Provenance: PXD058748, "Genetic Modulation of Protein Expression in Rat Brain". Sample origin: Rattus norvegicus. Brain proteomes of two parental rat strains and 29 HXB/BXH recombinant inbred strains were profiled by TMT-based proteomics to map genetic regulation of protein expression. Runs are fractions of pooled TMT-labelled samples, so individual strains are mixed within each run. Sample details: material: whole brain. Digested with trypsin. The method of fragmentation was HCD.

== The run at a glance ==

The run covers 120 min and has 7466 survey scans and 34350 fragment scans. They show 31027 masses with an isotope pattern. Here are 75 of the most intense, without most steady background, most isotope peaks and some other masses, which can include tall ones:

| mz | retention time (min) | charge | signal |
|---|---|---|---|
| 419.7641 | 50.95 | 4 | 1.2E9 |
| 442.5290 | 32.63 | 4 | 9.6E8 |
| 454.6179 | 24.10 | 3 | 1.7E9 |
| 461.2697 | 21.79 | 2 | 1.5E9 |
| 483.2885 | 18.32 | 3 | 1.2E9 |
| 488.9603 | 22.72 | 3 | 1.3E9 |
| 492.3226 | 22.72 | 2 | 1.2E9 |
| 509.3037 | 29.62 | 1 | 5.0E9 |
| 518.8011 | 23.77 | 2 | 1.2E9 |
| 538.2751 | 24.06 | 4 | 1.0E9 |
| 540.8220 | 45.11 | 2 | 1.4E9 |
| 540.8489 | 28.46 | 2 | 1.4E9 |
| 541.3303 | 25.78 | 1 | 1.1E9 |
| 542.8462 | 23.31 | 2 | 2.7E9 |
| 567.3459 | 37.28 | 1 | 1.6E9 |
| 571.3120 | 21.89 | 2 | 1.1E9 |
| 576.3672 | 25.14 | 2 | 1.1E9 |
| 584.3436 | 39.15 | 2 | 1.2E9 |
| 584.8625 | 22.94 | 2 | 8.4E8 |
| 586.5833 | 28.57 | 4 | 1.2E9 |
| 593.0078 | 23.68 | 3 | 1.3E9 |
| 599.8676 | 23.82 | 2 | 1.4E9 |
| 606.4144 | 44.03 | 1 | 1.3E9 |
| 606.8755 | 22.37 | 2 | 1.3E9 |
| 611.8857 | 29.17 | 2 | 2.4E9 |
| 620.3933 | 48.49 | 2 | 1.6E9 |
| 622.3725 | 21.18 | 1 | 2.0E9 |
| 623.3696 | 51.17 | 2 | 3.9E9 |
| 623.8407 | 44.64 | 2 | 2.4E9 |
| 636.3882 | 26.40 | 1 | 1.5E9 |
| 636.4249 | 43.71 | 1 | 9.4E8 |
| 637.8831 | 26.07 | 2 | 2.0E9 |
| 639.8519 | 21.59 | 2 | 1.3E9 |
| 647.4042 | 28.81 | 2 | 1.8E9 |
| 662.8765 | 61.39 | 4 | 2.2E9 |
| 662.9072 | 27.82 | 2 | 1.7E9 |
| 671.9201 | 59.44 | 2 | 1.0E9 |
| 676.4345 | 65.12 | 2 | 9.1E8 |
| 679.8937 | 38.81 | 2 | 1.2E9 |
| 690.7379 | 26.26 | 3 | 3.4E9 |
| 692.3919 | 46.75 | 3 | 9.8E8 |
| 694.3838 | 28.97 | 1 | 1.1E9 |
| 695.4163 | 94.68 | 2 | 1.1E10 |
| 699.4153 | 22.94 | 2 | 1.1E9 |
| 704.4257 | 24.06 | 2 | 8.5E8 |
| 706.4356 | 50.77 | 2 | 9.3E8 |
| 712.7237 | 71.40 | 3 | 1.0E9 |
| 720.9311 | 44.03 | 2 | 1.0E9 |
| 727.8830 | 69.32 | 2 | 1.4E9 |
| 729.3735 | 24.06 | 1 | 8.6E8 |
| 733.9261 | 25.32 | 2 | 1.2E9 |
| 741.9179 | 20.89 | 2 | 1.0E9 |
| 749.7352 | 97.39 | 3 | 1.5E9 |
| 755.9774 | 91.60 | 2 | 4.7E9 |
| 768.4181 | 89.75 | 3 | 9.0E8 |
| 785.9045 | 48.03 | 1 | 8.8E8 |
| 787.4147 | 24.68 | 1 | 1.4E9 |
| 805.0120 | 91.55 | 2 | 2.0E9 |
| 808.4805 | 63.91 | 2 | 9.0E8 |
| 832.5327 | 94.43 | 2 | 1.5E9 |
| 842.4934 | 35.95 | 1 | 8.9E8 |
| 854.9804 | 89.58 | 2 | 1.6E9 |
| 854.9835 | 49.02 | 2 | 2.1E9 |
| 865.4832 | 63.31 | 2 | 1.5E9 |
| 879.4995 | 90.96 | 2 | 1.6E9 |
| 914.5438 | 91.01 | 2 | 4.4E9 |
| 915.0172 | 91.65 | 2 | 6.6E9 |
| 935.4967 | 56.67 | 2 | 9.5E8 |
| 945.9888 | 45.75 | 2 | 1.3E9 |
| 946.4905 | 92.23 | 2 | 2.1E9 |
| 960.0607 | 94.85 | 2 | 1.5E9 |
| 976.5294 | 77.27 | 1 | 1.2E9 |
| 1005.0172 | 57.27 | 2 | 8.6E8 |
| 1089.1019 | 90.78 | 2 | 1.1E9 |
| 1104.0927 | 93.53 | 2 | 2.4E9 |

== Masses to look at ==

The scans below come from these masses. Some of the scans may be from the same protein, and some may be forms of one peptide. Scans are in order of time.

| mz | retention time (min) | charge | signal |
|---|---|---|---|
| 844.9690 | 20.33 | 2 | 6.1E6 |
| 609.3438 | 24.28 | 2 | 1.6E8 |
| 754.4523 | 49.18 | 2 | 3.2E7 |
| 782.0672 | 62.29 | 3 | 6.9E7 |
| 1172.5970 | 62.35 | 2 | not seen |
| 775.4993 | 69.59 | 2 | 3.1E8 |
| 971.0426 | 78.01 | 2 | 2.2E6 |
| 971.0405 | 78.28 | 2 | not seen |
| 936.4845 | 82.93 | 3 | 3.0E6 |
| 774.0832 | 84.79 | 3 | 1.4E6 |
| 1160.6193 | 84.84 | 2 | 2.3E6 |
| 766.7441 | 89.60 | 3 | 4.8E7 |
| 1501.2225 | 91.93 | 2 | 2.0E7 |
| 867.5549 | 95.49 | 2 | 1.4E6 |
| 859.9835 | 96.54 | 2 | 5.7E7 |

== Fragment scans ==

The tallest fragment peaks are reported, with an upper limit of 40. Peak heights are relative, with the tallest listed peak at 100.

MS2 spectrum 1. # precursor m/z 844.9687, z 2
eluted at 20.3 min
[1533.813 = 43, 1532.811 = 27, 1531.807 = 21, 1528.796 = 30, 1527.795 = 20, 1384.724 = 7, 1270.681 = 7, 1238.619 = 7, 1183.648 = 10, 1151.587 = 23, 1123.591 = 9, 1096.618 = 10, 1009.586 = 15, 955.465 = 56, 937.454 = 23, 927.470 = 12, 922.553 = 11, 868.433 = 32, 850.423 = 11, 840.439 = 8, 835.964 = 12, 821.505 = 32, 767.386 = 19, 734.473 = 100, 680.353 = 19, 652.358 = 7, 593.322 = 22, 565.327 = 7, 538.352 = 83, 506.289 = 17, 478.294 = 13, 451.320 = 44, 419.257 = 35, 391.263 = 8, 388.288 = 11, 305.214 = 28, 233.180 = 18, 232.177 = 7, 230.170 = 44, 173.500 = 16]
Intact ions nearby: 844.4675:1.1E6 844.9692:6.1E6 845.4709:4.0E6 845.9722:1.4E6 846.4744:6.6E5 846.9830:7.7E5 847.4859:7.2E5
Interpreted peaks:
  451.32 y(1) +K(+304.21)
  538.35 y(2) +S
  734.47 y(4) +PV
  821.51 y(5) +S
  922.55 y(6) +T
  1009.59 y(7) +S
  1096.62 y(8) +S
  1183.65 y(9) +S
  1270.68 y(10) +S
  419.26 b(1) +(+304.21)-N
  506.29 b(2) +S
  593.32 b(3) +S
  680.35 b(4) +S
  767.39 b(5) +S
  868.43 b(6) +T
  955.47 b(7) +S
  1151.59 b(9) +PV
  1238.62 b(10) +S
  850.42 b(6)-H2O
  937.45 b(7)-H2O
  391.26 a(1)
  478.29 a(2)
  565.33 a(3)
  652.36 a(4)
  840.44 a(6)
  927.47 a(7)
  1123.59 a(9)
  835.96 precursor-H2O(2+)
  305.21 intact tag
Plausible peptides:
* (+304.21)-NSSSSTSPVSK(+304.21) - 0.99
Source protein: Adenomatous polyposis coli protein (Apc, P70478)

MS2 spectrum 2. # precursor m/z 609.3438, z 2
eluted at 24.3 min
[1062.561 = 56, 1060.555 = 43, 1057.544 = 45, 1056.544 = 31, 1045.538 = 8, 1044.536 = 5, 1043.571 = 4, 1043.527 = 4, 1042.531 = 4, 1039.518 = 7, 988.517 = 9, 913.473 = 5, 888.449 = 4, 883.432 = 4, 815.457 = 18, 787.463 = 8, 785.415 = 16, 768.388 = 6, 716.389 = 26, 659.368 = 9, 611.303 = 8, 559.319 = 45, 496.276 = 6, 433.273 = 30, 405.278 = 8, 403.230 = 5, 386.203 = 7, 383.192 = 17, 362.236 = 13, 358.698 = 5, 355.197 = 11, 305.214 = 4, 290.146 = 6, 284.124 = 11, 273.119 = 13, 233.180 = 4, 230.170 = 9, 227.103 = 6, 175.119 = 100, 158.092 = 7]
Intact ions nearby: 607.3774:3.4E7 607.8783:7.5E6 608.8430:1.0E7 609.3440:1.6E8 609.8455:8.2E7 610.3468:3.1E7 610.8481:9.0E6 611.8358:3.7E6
Interpreted peaks:
  175.12 y(1) +R
  290.15 y(2) +D
  403.23 y(3) +I
  559.32 y(5) +GV
  785.42 y(7) +PE
  362.24 b(1) +(+304.21)-G
  433.27 b(2) +A
  659.37 b(4) +PE
  716.39 b(5) +G
  815.46 b(6) +V
  1043.57 b(8) +ID
  158.09 y(1)-NH3
  273.12 y(2)-NH3
  386.20 y(3)-NH3
  768.39 y(7)-NH3
  405.28 a(2)
  787.46 a(6)
  227.10 int PE
  284.12 int PEG
  383.19 int PEGV
  496.28 int PEGVI
  611.30 int PEGVID
  305.21 intact tag
Plausible peptides:
* (+304.21)-GAPEGVIDR - 0.99
Source protein: Sarcoplasmic/endoplasmic reticulum calcium ATPase 2 (Atp2a2, P11507) (or a close relative)

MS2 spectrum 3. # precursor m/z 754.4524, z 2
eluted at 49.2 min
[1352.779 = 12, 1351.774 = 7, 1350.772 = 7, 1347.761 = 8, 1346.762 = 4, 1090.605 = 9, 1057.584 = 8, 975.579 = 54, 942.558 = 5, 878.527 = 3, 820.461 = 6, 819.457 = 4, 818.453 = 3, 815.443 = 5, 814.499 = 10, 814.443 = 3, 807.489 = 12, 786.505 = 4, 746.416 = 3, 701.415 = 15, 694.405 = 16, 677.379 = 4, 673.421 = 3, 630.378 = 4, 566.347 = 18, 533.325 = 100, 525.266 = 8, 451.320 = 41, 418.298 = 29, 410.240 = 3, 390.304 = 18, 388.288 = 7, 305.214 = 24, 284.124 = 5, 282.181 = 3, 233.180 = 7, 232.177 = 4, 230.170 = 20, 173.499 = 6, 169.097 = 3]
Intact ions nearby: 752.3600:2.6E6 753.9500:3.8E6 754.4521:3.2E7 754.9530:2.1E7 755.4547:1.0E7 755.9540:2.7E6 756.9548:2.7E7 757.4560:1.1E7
Interpreted peaks:
  451.32 y(1) +K(+304.21)
  566.35 y(2) +D
  694.41 y(3) +Q
  807.49 y(4) +L
  878.53 y(5) +A
  975.58 y(6) +P
  1090.61 y(7) +D
  418.30 b(1) +(+304.21)-L
  533.33 b(2) +D
  630.38 b(3) +P
  701.42 b(4) +A
  814.50 b(5) +L
  942.56 b(6) +Q
  1057.58 b(7) +D
  677.38 y(3)-NH3
  390.30 a(1)
  673.42 a(4)
  786.51 a(5)
  169.10 int PA
  282.18 int PAL
  284.12 int DPA
  410.24 int PALQ
  525.27 int PALQD
  305.21 intact tag
Plausible peptides:
* (+304.21)-LDPALQDK(+304.21) - 0.99
Source protein: Golgi apparatus protein 1 (Glg1, Q62638)

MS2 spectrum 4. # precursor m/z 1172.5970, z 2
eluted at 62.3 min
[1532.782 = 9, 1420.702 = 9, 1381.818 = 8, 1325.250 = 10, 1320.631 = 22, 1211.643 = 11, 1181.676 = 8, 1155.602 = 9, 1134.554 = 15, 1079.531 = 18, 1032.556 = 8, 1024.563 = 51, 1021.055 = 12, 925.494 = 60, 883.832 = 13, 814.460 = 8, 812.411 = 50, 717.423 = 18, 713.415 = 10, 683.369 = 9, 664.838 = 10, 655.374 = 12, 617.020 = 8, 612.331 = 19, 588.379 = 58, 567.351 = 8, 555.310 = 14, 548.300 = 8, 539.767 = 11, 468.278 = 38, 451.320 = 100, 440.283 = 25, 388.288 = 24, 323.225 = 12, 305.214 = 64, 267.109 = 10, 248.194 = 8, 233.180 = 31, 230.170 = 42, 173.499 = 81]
Interpreted peaks:
  451.32 y(1) +K(+304.21)
  588.38 y(2) +H
  717.42 y(3) +E
  1134.55 y(6) +C(+57.02)QE
  1320.63 y(7) +W
  1532.78 y(9) +LV
  468.28 b(1) +(+304.21)-Y
  555.31 b(2) +S
  612.33 b(3) +G
  683.37 b(4) +A
  812.41 b(5) +E
  925.49 b(6) +L
  1024.56 b(7) +V
  440.28 a(1)
  655.37 a(4)
  267.11 int EH
  305.21 intact tag
Plausible peptides:
* (+304.21)-YSGAELVWC(+57.02)QEEHK(+304.21) - 0.99
Source protein: 2-oxoglutarate dehydrogenase-like, mitochondrial (Ogdhl, D3ZQD3)

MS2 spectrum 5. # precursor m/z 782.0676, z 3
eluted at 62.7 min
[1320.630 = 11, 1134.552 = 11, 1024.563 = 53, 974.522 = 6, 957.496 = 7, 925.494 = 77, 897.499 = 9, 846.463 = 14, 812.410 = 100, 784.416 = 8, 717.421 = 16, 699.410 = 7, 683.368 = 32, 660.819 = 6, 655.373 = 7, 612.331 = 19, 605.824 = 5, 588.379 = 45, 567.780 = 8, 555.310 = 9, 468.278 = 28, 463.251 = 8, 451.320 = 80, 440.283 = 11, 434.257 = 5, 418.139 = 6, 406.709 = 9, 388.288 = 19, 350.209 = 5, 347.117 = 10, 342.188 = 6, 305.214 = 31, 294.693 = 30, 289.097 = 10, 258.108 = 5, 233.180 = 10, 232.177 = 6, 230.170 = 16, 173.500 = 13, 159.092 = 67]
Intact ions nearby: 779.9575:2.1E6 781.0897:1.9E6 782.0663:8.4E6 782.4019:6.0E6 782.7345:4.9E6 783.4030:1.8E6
The same neutral mass as scan 4, in a different charge state and at about the same time. The peaks in common include that scan's b(5), b(6), b(7), y(1), y(2), y(3), y(6) and y(7).
Interpreted peaks:
  451.32 y(1) +K(+304.21)
  588.38 y(2) +H
  294.69 y(2)(2+)
  717.42 y(3) +E
  846.46 y(4) +E
  974.52 y(5) +Q
  1134.55 y(6) +C(+57.02)
  567.78 y(6)(2+)
  1320.63 y(7) +W
  660.82 y(7)(2+)
  468.28 b(1) +(+304.21)-Y
  555.31 b(2) +S
  612.33 b(3) +G
  683.37 b(4) +A
  812.41 b(5) +E
  925.49 b(6) +L
  1024.56 b(7) +V
  699.41 y(3)-H2O
  350.21 y(3)-H2O(2+)
  957.50 y(5)-NH3
  440.28 a(1)
  655.37 a(4)
  784.42 a(5)
  897.50 a(6)
  258.11 int QE
  289.10 int C(+57.02)Q
  347.12 int WC(+57.02)
  418.14 int C(+57.02)QE
  159.09 immonium W
  305.21 intact tag
Plausible peptides:
* (+304.21)-YSGAELVWC(+57.02)QEEHK(+304.21) - 0.99
Source protein: 2-oxoglutarate dehydrogenase-like, mitochondrial (Ogdhl, D3ZQD3)

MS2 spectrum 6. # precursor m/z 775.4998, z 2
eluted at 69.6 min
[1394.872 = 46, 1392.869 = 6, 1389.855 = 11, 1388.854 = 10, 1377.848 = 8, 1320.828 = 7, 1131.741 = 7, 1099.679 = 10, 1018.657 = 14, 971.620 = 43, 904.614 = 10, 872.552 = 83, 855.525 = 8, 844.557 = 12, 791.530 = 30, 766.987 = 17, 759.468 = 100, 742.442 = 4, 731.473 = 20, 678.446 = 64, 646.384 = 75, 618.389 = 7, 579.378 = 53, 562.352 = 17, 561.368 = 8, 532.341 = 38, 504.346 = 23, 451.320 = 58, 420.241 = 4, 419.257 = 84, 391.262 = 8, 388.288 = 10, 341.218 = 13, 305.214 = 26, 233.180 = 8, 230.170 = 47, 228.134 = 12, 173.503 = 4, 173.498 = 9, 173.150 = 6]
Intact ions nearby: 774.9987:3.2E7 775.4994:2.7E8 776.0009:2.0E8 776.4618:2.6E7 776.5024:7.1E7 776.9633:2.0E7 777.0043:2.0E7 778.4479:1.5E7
Interpreted peaks:
  451.32 y(1) +K(+304.21)
  579.38 y(2) +Q
  678.45 y(3) +V
  791.53 y(4) +I
  904.61 y(5) +L
  1018.66 y(6) +N
  1131.74 y(7) +I
  419.26 b(1) +(+304.21)-N
  532.34 b(2) +I
  646.38 b(3) +N
  759.47 b(4) +L
  872.55 b(5) +I
  971.62 b(6) +V
  1099.68 b(7) +Q
  561.37 y(2)-H2O
  562.35 y(2)-NH3
  742.44 b(4)-NH3
  855.53 b(5)-NH3
  391.26 a(1)
  504.35 a(2)
  618.39 a(3)
  731.47 a(4)
  844.56 a(5)
  766.99 precursor-NH3(2+)
  228.13 int IN
  341.22 int INL
  305.21 intact tag
Plausible peptides:
* (+304.21)-NINLIVQK(+304.21) - 0.99
Source protein: AP-2 complex subunit beta (Ap2b1, P62944) (or a close relative)

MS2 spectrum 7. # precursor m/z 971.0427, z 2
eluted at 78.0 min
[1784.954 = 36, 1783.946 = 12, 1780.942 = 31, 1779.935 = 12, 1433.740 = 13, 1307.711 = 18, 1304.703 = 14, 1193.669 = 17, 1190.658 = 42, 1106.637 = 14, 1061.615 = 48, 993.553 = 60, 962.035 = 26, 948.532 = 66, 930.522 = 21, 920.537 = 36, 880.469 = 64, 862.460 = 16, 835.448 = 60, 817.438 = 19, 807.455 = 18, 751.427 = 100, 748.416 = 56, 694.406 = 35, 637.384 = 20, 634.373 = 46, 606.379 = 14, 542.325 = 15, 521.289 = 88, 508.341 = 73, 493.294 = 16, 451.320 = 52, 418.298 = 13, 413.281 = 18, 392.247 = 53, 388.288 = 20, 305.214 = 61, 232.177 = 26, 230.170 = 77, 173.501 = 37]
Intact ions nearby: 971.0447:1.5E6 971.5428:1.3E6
Interpreted peaks:
  451.32 y(1) +K(+304.21)
  508.34 y(2) +G
  637.38 y(3) +E
  694.41 y(4) +G
  751.43 y(5) +G
  880.47 y(6) +E
  993.55 y(7) +L
  1106.64 y(8) +L
  1193.67 y(9) +S
  1307.71 y(10) +N
  392.25 b(1) +(+304.21)-S
  521.29 b(2) +E
  634.37 b(3) +L
  748.42 b(4) +N
  835.45 b(5) +S
  948.53 b(6) +L
  1061.62 b(7) +L
  1190.66 b(8) +E
  1304.70 b(10) +GG
  1433.74 b(11) +E
  862.46 y(6)-H2O
  817.44 b(5)-H2O
  930.52 b(6)-H2O
  493.29 a(2)
  606.38 a(3)
  807.46 a(5)
  920.54 a(6)
  962.04 precursor-H2O(2+)
  305.21 intact tag
Plausible peptides:
* (+304.21)-SELNSLLEGGEGK(+304.21) - 0.99
Source protein: WD repeat-containing protein 35 (Wdr35, A6N6J5)

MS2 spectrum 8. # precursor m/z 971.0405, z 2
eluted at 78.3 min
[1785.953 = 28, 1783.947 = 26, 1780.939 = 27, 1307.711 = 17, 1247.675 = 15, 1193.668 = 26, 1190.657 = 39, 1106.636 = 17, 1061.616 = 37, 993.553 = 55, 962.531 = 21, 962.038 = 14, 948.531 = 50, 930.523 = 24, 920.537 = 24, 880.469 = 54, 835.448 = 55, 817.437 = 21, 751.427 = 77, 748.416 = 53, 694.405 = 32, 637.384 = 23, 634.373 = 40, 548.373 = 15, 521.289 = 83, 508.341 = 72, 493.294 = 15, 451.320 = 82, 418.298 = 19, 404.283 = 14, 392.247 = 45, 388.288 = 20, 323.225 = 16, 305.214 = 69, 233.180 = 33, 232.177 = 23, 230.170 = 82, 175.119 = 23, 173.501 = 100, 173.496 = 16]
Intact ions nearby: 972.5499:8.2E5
Same precursor as scan 7 and at about the same time. Recurring here: scan 7's y(3), y(4), y(5), y(6), y(7), y(8), y(9) and y(10).
Interpreted peaks:
  451.32 y(1) +K(+304.21)
  508.34 y(2) +G
  637.38 y(3) +E
  694.41 y(4) +G
  751.43 y(5) +G
  880.47 y(6) +E
  993.55 y(7) +L
  1106.64 y(8) +L
  1193.67 y(9) +S
  1307.71 y(10) +N
  392.25 b(1) +(+304.21)-S
  521.29 b(2) +E
  634.37 b(3) +L
  748.42 b(4) +N
  835.45 b(5) +S
  948.53 b(6) +L
  1061.62 b(7) +L
  1190.66 b(8) +E
  1247.68 b(9) +G
  817.44 b(5)-H2O
  930.52 b(6)-H2O
  493.29 a(2)
  920.54 a(6)
  962.04 precursor-H2O(2+)
  962.53 precursor-NH3(2+)
  305.21 intact tag
Plausible peptides:
* (+304.21)-SELNSLLEGGEGK(+304.21) - 0.99
Source protein: WD repeat-containing protein 35 (Wdr35, A6N6J5)

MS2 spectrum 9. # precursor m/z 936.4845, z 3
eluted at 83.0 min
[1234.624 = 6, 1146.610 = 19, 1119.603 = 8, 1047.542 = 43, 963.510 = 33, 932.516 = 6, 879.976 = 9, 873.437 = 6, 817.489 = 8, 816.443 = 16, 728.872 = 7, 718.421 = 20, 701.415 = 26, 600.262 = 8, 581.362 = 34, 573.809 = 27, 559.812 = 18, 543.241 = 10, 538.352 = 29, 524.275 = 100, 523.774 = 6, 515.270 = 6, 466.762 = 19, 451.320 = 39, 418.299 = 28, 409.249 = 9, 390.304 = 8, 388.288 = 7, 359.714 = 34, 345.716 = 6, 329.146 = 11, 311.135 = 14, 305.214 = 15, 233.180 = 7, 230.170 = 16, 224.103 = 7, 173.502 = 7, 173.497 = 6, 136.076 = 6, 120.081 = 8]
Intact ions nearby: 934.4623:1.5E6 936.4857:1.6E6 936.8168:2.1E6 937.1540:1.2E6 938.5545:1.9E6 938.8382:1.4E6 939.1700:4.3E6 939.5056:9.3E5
Interpreted peaks:
  451.32 y(1) +K(+304.21)
  538.35 y(2) +S
  701.42 y(3) +Y
  816.44 y(4) +D
  963.51 y(5) +F
  1119.60 y(7) +GV
  1234.62 y(8) +D
  418.30 b(1) +(+304.21)-I
  581.36 b(2) +Y
  718.42 b(3) +H
  359.71 b(3)(2+)
  817.49 b(4) +V
  409.25 b(4)(2+)
  932.52 b(5) +D
  466.76 b(5)(2+)
  1047.54 b(6) +D
  524.28 b(6)(2+)
  1146.61 b(7) +V
  573.81 b(7)(2+)
  873.44 b(14)(2+)
  515.27 b(6)-H2O(2+)
  728.87 b(11)-H2O(2+)
  390.30 a(1)
  329.15 int PSGS
  543.24 int PSGSVD
  120.08 immonium F
  136.08 immonium Y
  305.21 intact tag
Plausible peptides:
* (+304.21)-IYHVDDVPSGSVDGVFDYSK(+304.21) - 0.99
Source protein: WD repeat-containing protein 35 (Wdr35, A6N6J5)

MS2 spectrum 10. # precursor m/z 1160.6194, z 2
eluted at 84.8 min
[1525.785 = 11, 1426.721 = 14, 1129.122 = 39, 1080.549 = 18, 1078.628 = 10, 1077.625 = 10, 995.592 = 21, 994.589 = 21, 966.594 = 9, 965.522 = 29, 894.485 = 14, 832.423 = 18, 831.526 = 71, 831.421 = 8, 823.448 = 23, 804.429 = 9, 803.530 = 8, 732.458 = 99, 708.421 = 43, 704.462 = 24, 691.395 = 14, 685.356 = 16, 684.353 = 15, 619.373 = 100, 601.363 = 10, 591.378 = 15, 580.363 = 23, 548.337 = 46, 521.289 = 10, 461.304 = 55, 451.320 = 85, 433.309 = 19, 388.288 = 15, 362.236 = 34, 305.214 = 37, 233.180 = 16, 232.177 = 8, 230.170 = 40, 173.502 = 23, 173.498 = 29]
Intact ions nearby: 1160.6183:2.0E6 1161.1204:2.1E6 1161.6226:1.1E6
Interpreted peaks:
  451.32 y(1) +K(+304.21)
  580.36 y(2) +E
  708.42 y(3) +Q
  823.45 y(4) +D
  894.49 y(5) +A
  965.52 y(6) +A
  1080.55 y(7) +D
  362.24 b(1) +(+304.21)-G
  461.30 b(2) +V
  548.34 b(3) +S
  619.37 b(4) +A
  732.46 b(5) +I
  831.53 b(6) +V
  994.59 b(7) +Y
  691.40 y(3)-NH3
  601.36 b(4)-H2O
  1077.63 b(8)-CH4SO
  433.31 a(2)
  591.38 a(4)
  704.46 a(5)
  803.53 a(6)
  966.59 a(7)
  305.21 intact tag
  995.59 b(7) M+1
  1078.63 b(8)-CH4SO M+1
Plausible peptides:
* (+304.21)-GVSAIVYM(+15.99)VDAADQEK(+304.21) - 0.99
Source protein: a variant or close relative of ADP-ribosylation factor-like protein 8B (Arl8b, Q66HA6)

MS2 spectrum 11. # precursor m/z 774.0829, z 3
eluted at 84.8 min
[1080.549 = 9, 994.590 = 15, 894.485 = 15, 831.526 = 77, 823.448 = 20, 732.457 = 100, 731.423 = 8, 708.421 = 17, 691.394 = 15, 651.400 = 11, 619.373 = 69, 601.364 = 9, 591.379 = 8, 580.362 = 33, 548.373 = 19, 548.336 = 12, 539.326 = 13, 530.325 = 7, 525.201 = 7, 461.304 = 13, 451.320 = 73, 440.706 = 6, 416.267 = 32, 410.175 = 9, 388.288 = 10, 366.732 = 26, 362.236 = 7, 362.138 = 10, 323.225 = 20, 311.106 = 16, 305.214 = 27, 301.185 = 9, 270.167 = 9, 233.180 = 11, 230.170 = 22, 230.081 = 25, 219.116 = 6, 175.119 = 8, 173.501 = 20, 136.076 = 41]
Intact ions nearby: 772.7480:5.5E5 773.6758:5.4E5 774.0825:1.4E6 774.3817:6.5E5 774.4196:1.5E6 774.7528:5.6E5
Same neutral mass as scan 10, at another charge and at about the same time. Recurring here: that scan's b(6), b(7), y(1), y(2), y(3), y(4), y(5) and y(7).
Interpreted peaks:
  451.32 y(1) +K(+304.21)
  580.36 y(2) +E
  708.42 y(3) +Q
  823.45 y(4) +D
  894.49 y(5) +A
  1080.55 y(7) +DA
  362.24 b(1) +(+304.21)-G
  461.30 b(2) +V
  548.34 b(3) +S
  619.37 b(4) +A
  732.46 b(5) +I
  831.53 b(6) +V
  994.59 b(7) +Y
  691.39 y(3)-NH3
  530.33 b(3)-H2O
  601.36 b(4)-H2O
  591.38 a(4)
  311.11 int YM(+15.99)
  362.14 int M(+15.99)VD
  410.18 int VYM(+15.99)
  525.20 int YM(+15.99)VD
  136.08 immonium Y
  305.21 intact tag
Plausible peptides:
* (+304.21)-GVSAIVYM(+15.99)VDAADQEK(+304.21) - 0.99
Source protein: a variant or close relative of ADP-ribosylation factor-like protein 8B (Arl8b, Q66HA6)

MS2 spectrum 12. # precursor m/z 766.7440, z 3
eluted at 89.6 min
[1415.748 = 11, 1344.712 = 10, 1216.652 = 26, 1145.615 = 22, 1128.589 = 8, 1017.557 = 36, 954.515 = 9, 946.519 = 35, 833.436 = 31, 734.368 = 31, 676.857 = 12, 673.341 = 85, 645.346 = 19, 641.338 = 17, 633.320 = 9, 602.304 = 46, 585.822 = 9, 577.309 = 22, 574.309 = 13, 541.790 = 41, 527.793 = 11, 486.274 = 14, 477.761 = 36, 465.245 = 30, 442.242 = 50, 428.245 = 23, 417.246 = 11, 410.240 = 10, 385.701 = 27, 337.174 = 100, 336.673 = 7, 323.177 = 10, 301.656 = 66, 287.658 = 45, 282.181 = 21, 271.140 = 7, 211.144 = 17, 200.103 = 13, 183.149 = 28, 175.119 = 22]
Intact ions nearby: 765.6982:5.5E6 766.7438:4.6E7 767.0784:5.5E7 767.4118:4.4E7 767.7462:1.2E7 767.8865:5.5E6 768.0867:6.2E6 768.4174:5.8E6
Interpreted peaks:
  175.12 y(1) +R
  417.25 y(3) +LE
  633.32 y(5) +SE
  734.37 y(6) +T
  833.44 y(7) +V
  946.52 y(8) +L
  1017.56 y(9) +A
  1145.62 y(10) +Q
  1216.65 y(11) +A
  1344.71 y(12) +Q
  1415.75 y(13) +A
  465.25 b(1) +(+304.21)-C(+57.02)
  602.30 b(2) +H
  301.66 b(2)(2+)
  673.34 b(3) +A
  337.17 b(3)(2+)
  385.70 b(4)(2+) +P
  442.24 b(5)(2+) +L
  954.52 b(6) +A
  477.76 b(6)(2+)
  541.79 b(7)(2+) +Q
  577.31 b(8)(2+) +A
  641.34 b(9)(2+) +Q
  676.86 b(10)(2+) +A
  1128.59 y(10)-NH3
  574.31 a(2)
  645.35 a(3)
  183.15 int PL-CO
  200.10 int AQ
  211.14 int PL
  271.14 int AQA
  282.18 int APL
  410.24 int PLAQ
Plausible peptides:
* (+304.21)-C(+57.02)HAPLAQAQALVTSELER - 0.99
Source protein: Protein FAM136A (Fam136a, B0BN94)

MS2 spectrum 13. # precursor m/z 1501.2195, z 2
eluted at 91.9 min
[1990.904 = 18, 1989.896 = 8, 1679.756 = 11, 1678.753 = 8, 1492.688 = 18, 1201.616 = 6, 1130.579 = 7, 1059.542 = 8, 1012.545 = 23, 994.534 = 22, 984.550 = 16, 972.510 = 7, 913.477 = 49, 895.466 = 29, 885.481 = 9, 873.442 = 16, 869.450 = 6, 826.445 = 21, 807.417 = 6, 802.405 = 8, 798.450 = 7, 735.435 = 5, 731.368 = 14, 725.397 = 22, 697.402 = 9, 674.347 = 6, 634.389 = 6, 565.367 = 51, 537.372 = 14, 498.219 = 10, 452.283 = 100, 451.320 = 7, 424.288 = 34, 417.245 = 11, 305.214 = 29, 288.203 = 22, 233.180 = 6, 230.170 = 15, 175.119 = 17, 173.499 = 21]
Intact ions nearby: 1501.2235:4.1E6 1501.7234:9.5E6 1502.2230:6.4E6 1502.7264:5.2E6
Interpreted peaks:
  175.12 y(1) +R
  288.20 y(2) +L
  417.25 y(3) +E
  674.35 y(6) +GAE
  731.37 y(7) +G
  802.41 y(8) +A
  873.44 y(9) +A
  972.51 y(10) +V
  1059.54 y(11) +S
  1130.58 y(12) +A
  1201.62 y(13) +A
  1492.69 y(15) +MC(+57.02)
  1678.75 y(17) +AD
  1989.90 y(20) +PVD
  452.28 b(1) +(+304.21)-F
  565.37 b(2) +I
  725.40 b(3) +C(+57.02)
  826.45 b(4) +T
  913.48 b(5) +S
  1012.55 b(6) +V
  895.47 b(5)-H2O
  994.53 b(6)-H2O
  424.29 a(1)
  537.37 a(2)
  697.40 a(3)
  798.45 a(4)
  885.48 a(5)
  984.55 a(6)
  498.22 int PVDAD
  305.21 intact tag
  1679.76 y(17) M+1
  1990.90 y(20) M+1
Plausible peptides:
* (+304.21)-FIC(+57.02)TSVPVDADMC(+57.02)AASVAAGGAEELR - 0.99
Source protein: Neuronal pentraxin-1 (Nptx1, P47971)

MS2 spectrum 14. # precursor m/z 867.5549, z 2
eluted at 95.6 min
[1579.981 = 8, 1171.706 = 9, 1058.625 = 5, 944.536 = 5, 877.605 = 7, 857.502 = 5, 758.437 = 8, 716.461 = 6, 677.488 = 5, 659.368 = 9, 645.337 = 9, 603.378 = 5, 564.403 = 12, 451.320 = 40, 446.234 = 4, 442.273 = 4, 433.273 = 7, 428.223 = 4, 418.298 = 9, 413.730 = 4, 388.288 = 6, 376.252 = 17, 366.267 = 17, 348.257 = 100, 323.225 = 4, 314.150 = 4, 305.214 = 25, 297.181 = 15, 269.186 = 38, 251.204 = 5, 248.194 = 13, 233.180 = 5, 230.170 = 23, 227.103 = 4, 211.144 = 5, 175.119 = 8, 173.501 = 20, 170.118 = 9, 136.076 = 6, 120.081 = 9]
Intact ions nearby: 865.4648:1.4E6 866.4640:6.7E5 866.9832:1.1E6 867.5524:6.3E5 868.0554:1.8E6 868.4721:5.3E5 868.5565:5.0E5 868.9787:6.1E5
Interpreted peaks:
  451.32 y(1) +K(+304.21)
  564.40 y(2) +L
  677.49 y(3) +L
  877.61 y(5) +SL
  376.25 b(1) +(+304.21)-A
  433.27 b(2) +G
  659.37 b(4) +PE
  758.44 b(5) +V
  857.50 b(6) +V
  944.54 b(7) +S
  348.26 a(1)
  227.10 int PE
  305.21 intact tag
Plausible peptides:
* (+304.21)-AGPEVVSLLLK(+304.21) - 0.99
Source protein: Ankyrin repeat domain 34B (Ankrd34b, D3ZKP1)

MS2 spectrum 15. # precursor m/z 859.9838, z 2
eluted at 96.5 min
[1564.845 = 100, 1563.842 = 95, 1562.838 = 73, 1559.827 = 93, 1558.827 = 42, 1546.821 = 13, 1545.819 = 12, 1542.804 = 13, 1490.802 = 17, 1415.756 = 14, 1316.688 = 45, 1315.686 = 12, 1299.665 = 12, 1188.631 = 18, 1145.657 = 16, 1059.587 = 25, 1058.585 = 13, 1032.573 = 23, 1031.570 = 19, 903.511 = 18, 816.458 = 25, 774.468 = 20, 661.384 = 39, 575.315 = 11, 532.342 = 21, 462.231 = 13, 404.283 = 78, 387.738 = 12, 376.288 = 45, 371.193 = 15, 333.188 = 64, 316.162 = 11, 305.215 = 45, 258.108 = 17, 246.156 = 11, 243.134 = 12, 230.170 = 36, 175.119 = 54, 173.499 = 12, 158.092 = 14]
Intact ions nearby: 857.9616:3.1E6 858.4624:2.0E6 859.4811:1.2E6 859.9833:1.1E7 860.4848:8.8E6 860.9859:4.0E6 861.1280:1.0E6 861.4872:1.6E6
Interpreted peaks:
  175.12 y(1) +R
  246.16 y(2) +A
  333.19 y(3) +S
  462.23 y(4) +E
  575.32 y(5) +I
  816.46 y(7) +QL
  1058.59 y(9) +LE
  1315.69 y(11) +QE
  404.28 b(1) +(+304.21)-V
  532.34 b(2) +Q
  661.38 b(3) +E
  774.47 b(4) +L
  903.51 b(5) +E
  1031.57 b(6) +Q
  158.09 y(1)-NH3
  316.16 y(3)-NH3
  376.29 a(1)
  371.19 int QEL
  305.22 intact tag
  1032.57 b(6) M+1
Plausible peptides:
* (+304.21)-VQELEQLIESAR - 0.99
Source protein: Small G protein signaling modulator 1 (Sgsm1, A0A8I6A6E1)

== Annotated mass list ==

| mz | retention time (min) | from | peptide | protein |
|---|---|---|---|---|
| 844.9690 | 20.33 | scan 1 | (+304.21)-NSSSSTSPVSK(+304.21) | Apc |
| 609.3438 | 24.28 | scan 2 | (+304.21)-GAPEGVIDR | Atp2a2 (or a close relative) |
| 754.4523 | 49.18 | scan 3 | (+304.21)-LDPALQDK(+304.21) | Glg1 |
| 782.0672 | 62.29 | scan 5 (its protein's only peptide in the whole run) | (+304.21)-YSGAELVWC(+57.02)QEEHK(+304.21) | Ogdhl (rests on one peptide) |
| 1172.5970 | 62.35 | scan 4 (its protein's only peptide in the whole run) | (+304.21)-YSGAELVWC(+57.02)QEEHK(+304.21) | Ogdhl (rests on one peptide) |
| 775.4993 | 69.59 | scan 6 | (+304.21)-NINLIVQK(+304.21) | Ap2b1 (or a close relative) |
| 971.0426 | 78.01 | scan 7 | (+304.21)-SELNSLLEGGEGK(+304.21) | Wdr35 |
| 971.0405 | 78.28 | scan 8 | (+304.21)-SELNSLLEGGEGK(+304.21) | Wdr35 |
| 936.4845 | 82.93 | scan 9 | (+304.21)-IYHVDDVPSGSVDGVFDYSK(+304.21) | Wdr35 |
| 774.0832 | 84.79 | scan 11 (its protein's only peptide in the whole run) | (+304.21)-GVSAIVYM(+15.99)VDAADQEK(+304.21) | a variant or close relative of Arl8b (rests on one peptide) |
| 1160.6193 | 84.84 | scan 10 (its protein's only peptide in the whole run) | (+304.21)-GVSAIVYM(+15.99)VDAADQEK(+304.21) | a variant or close relative of Arl8b (rests on one peptide) |
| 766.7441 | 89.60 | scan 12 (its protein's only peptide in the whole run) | (+304.21)-C(+57.02)HAPLAQAQALVTSELER | Fam136a (rests on one peptide) |
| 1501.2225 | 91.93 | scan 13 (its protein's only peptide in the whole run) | (+304.21)-FIC(+57.02)TSVPVDADMC(+57.02)AASVAAGGAEELR | Nptx1 (rests on one peptide) |
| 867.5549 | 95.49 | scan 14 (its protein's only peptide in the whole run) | (+304.21)-AGPEVVSLLLK(+304.21) | Ankrd34b (rests on one peptide) |
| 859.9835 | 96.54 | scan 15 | (+304.21)-VQELEQLIESAR | Sgsm1 |

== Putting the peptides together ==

- Scans 7, 8 and 9: 2 peptides of WD repeat-containing protein 35 (Wdr35, A6N6J5). These scans cover residues 468-487 and 1113-1125 of its 1170 residues.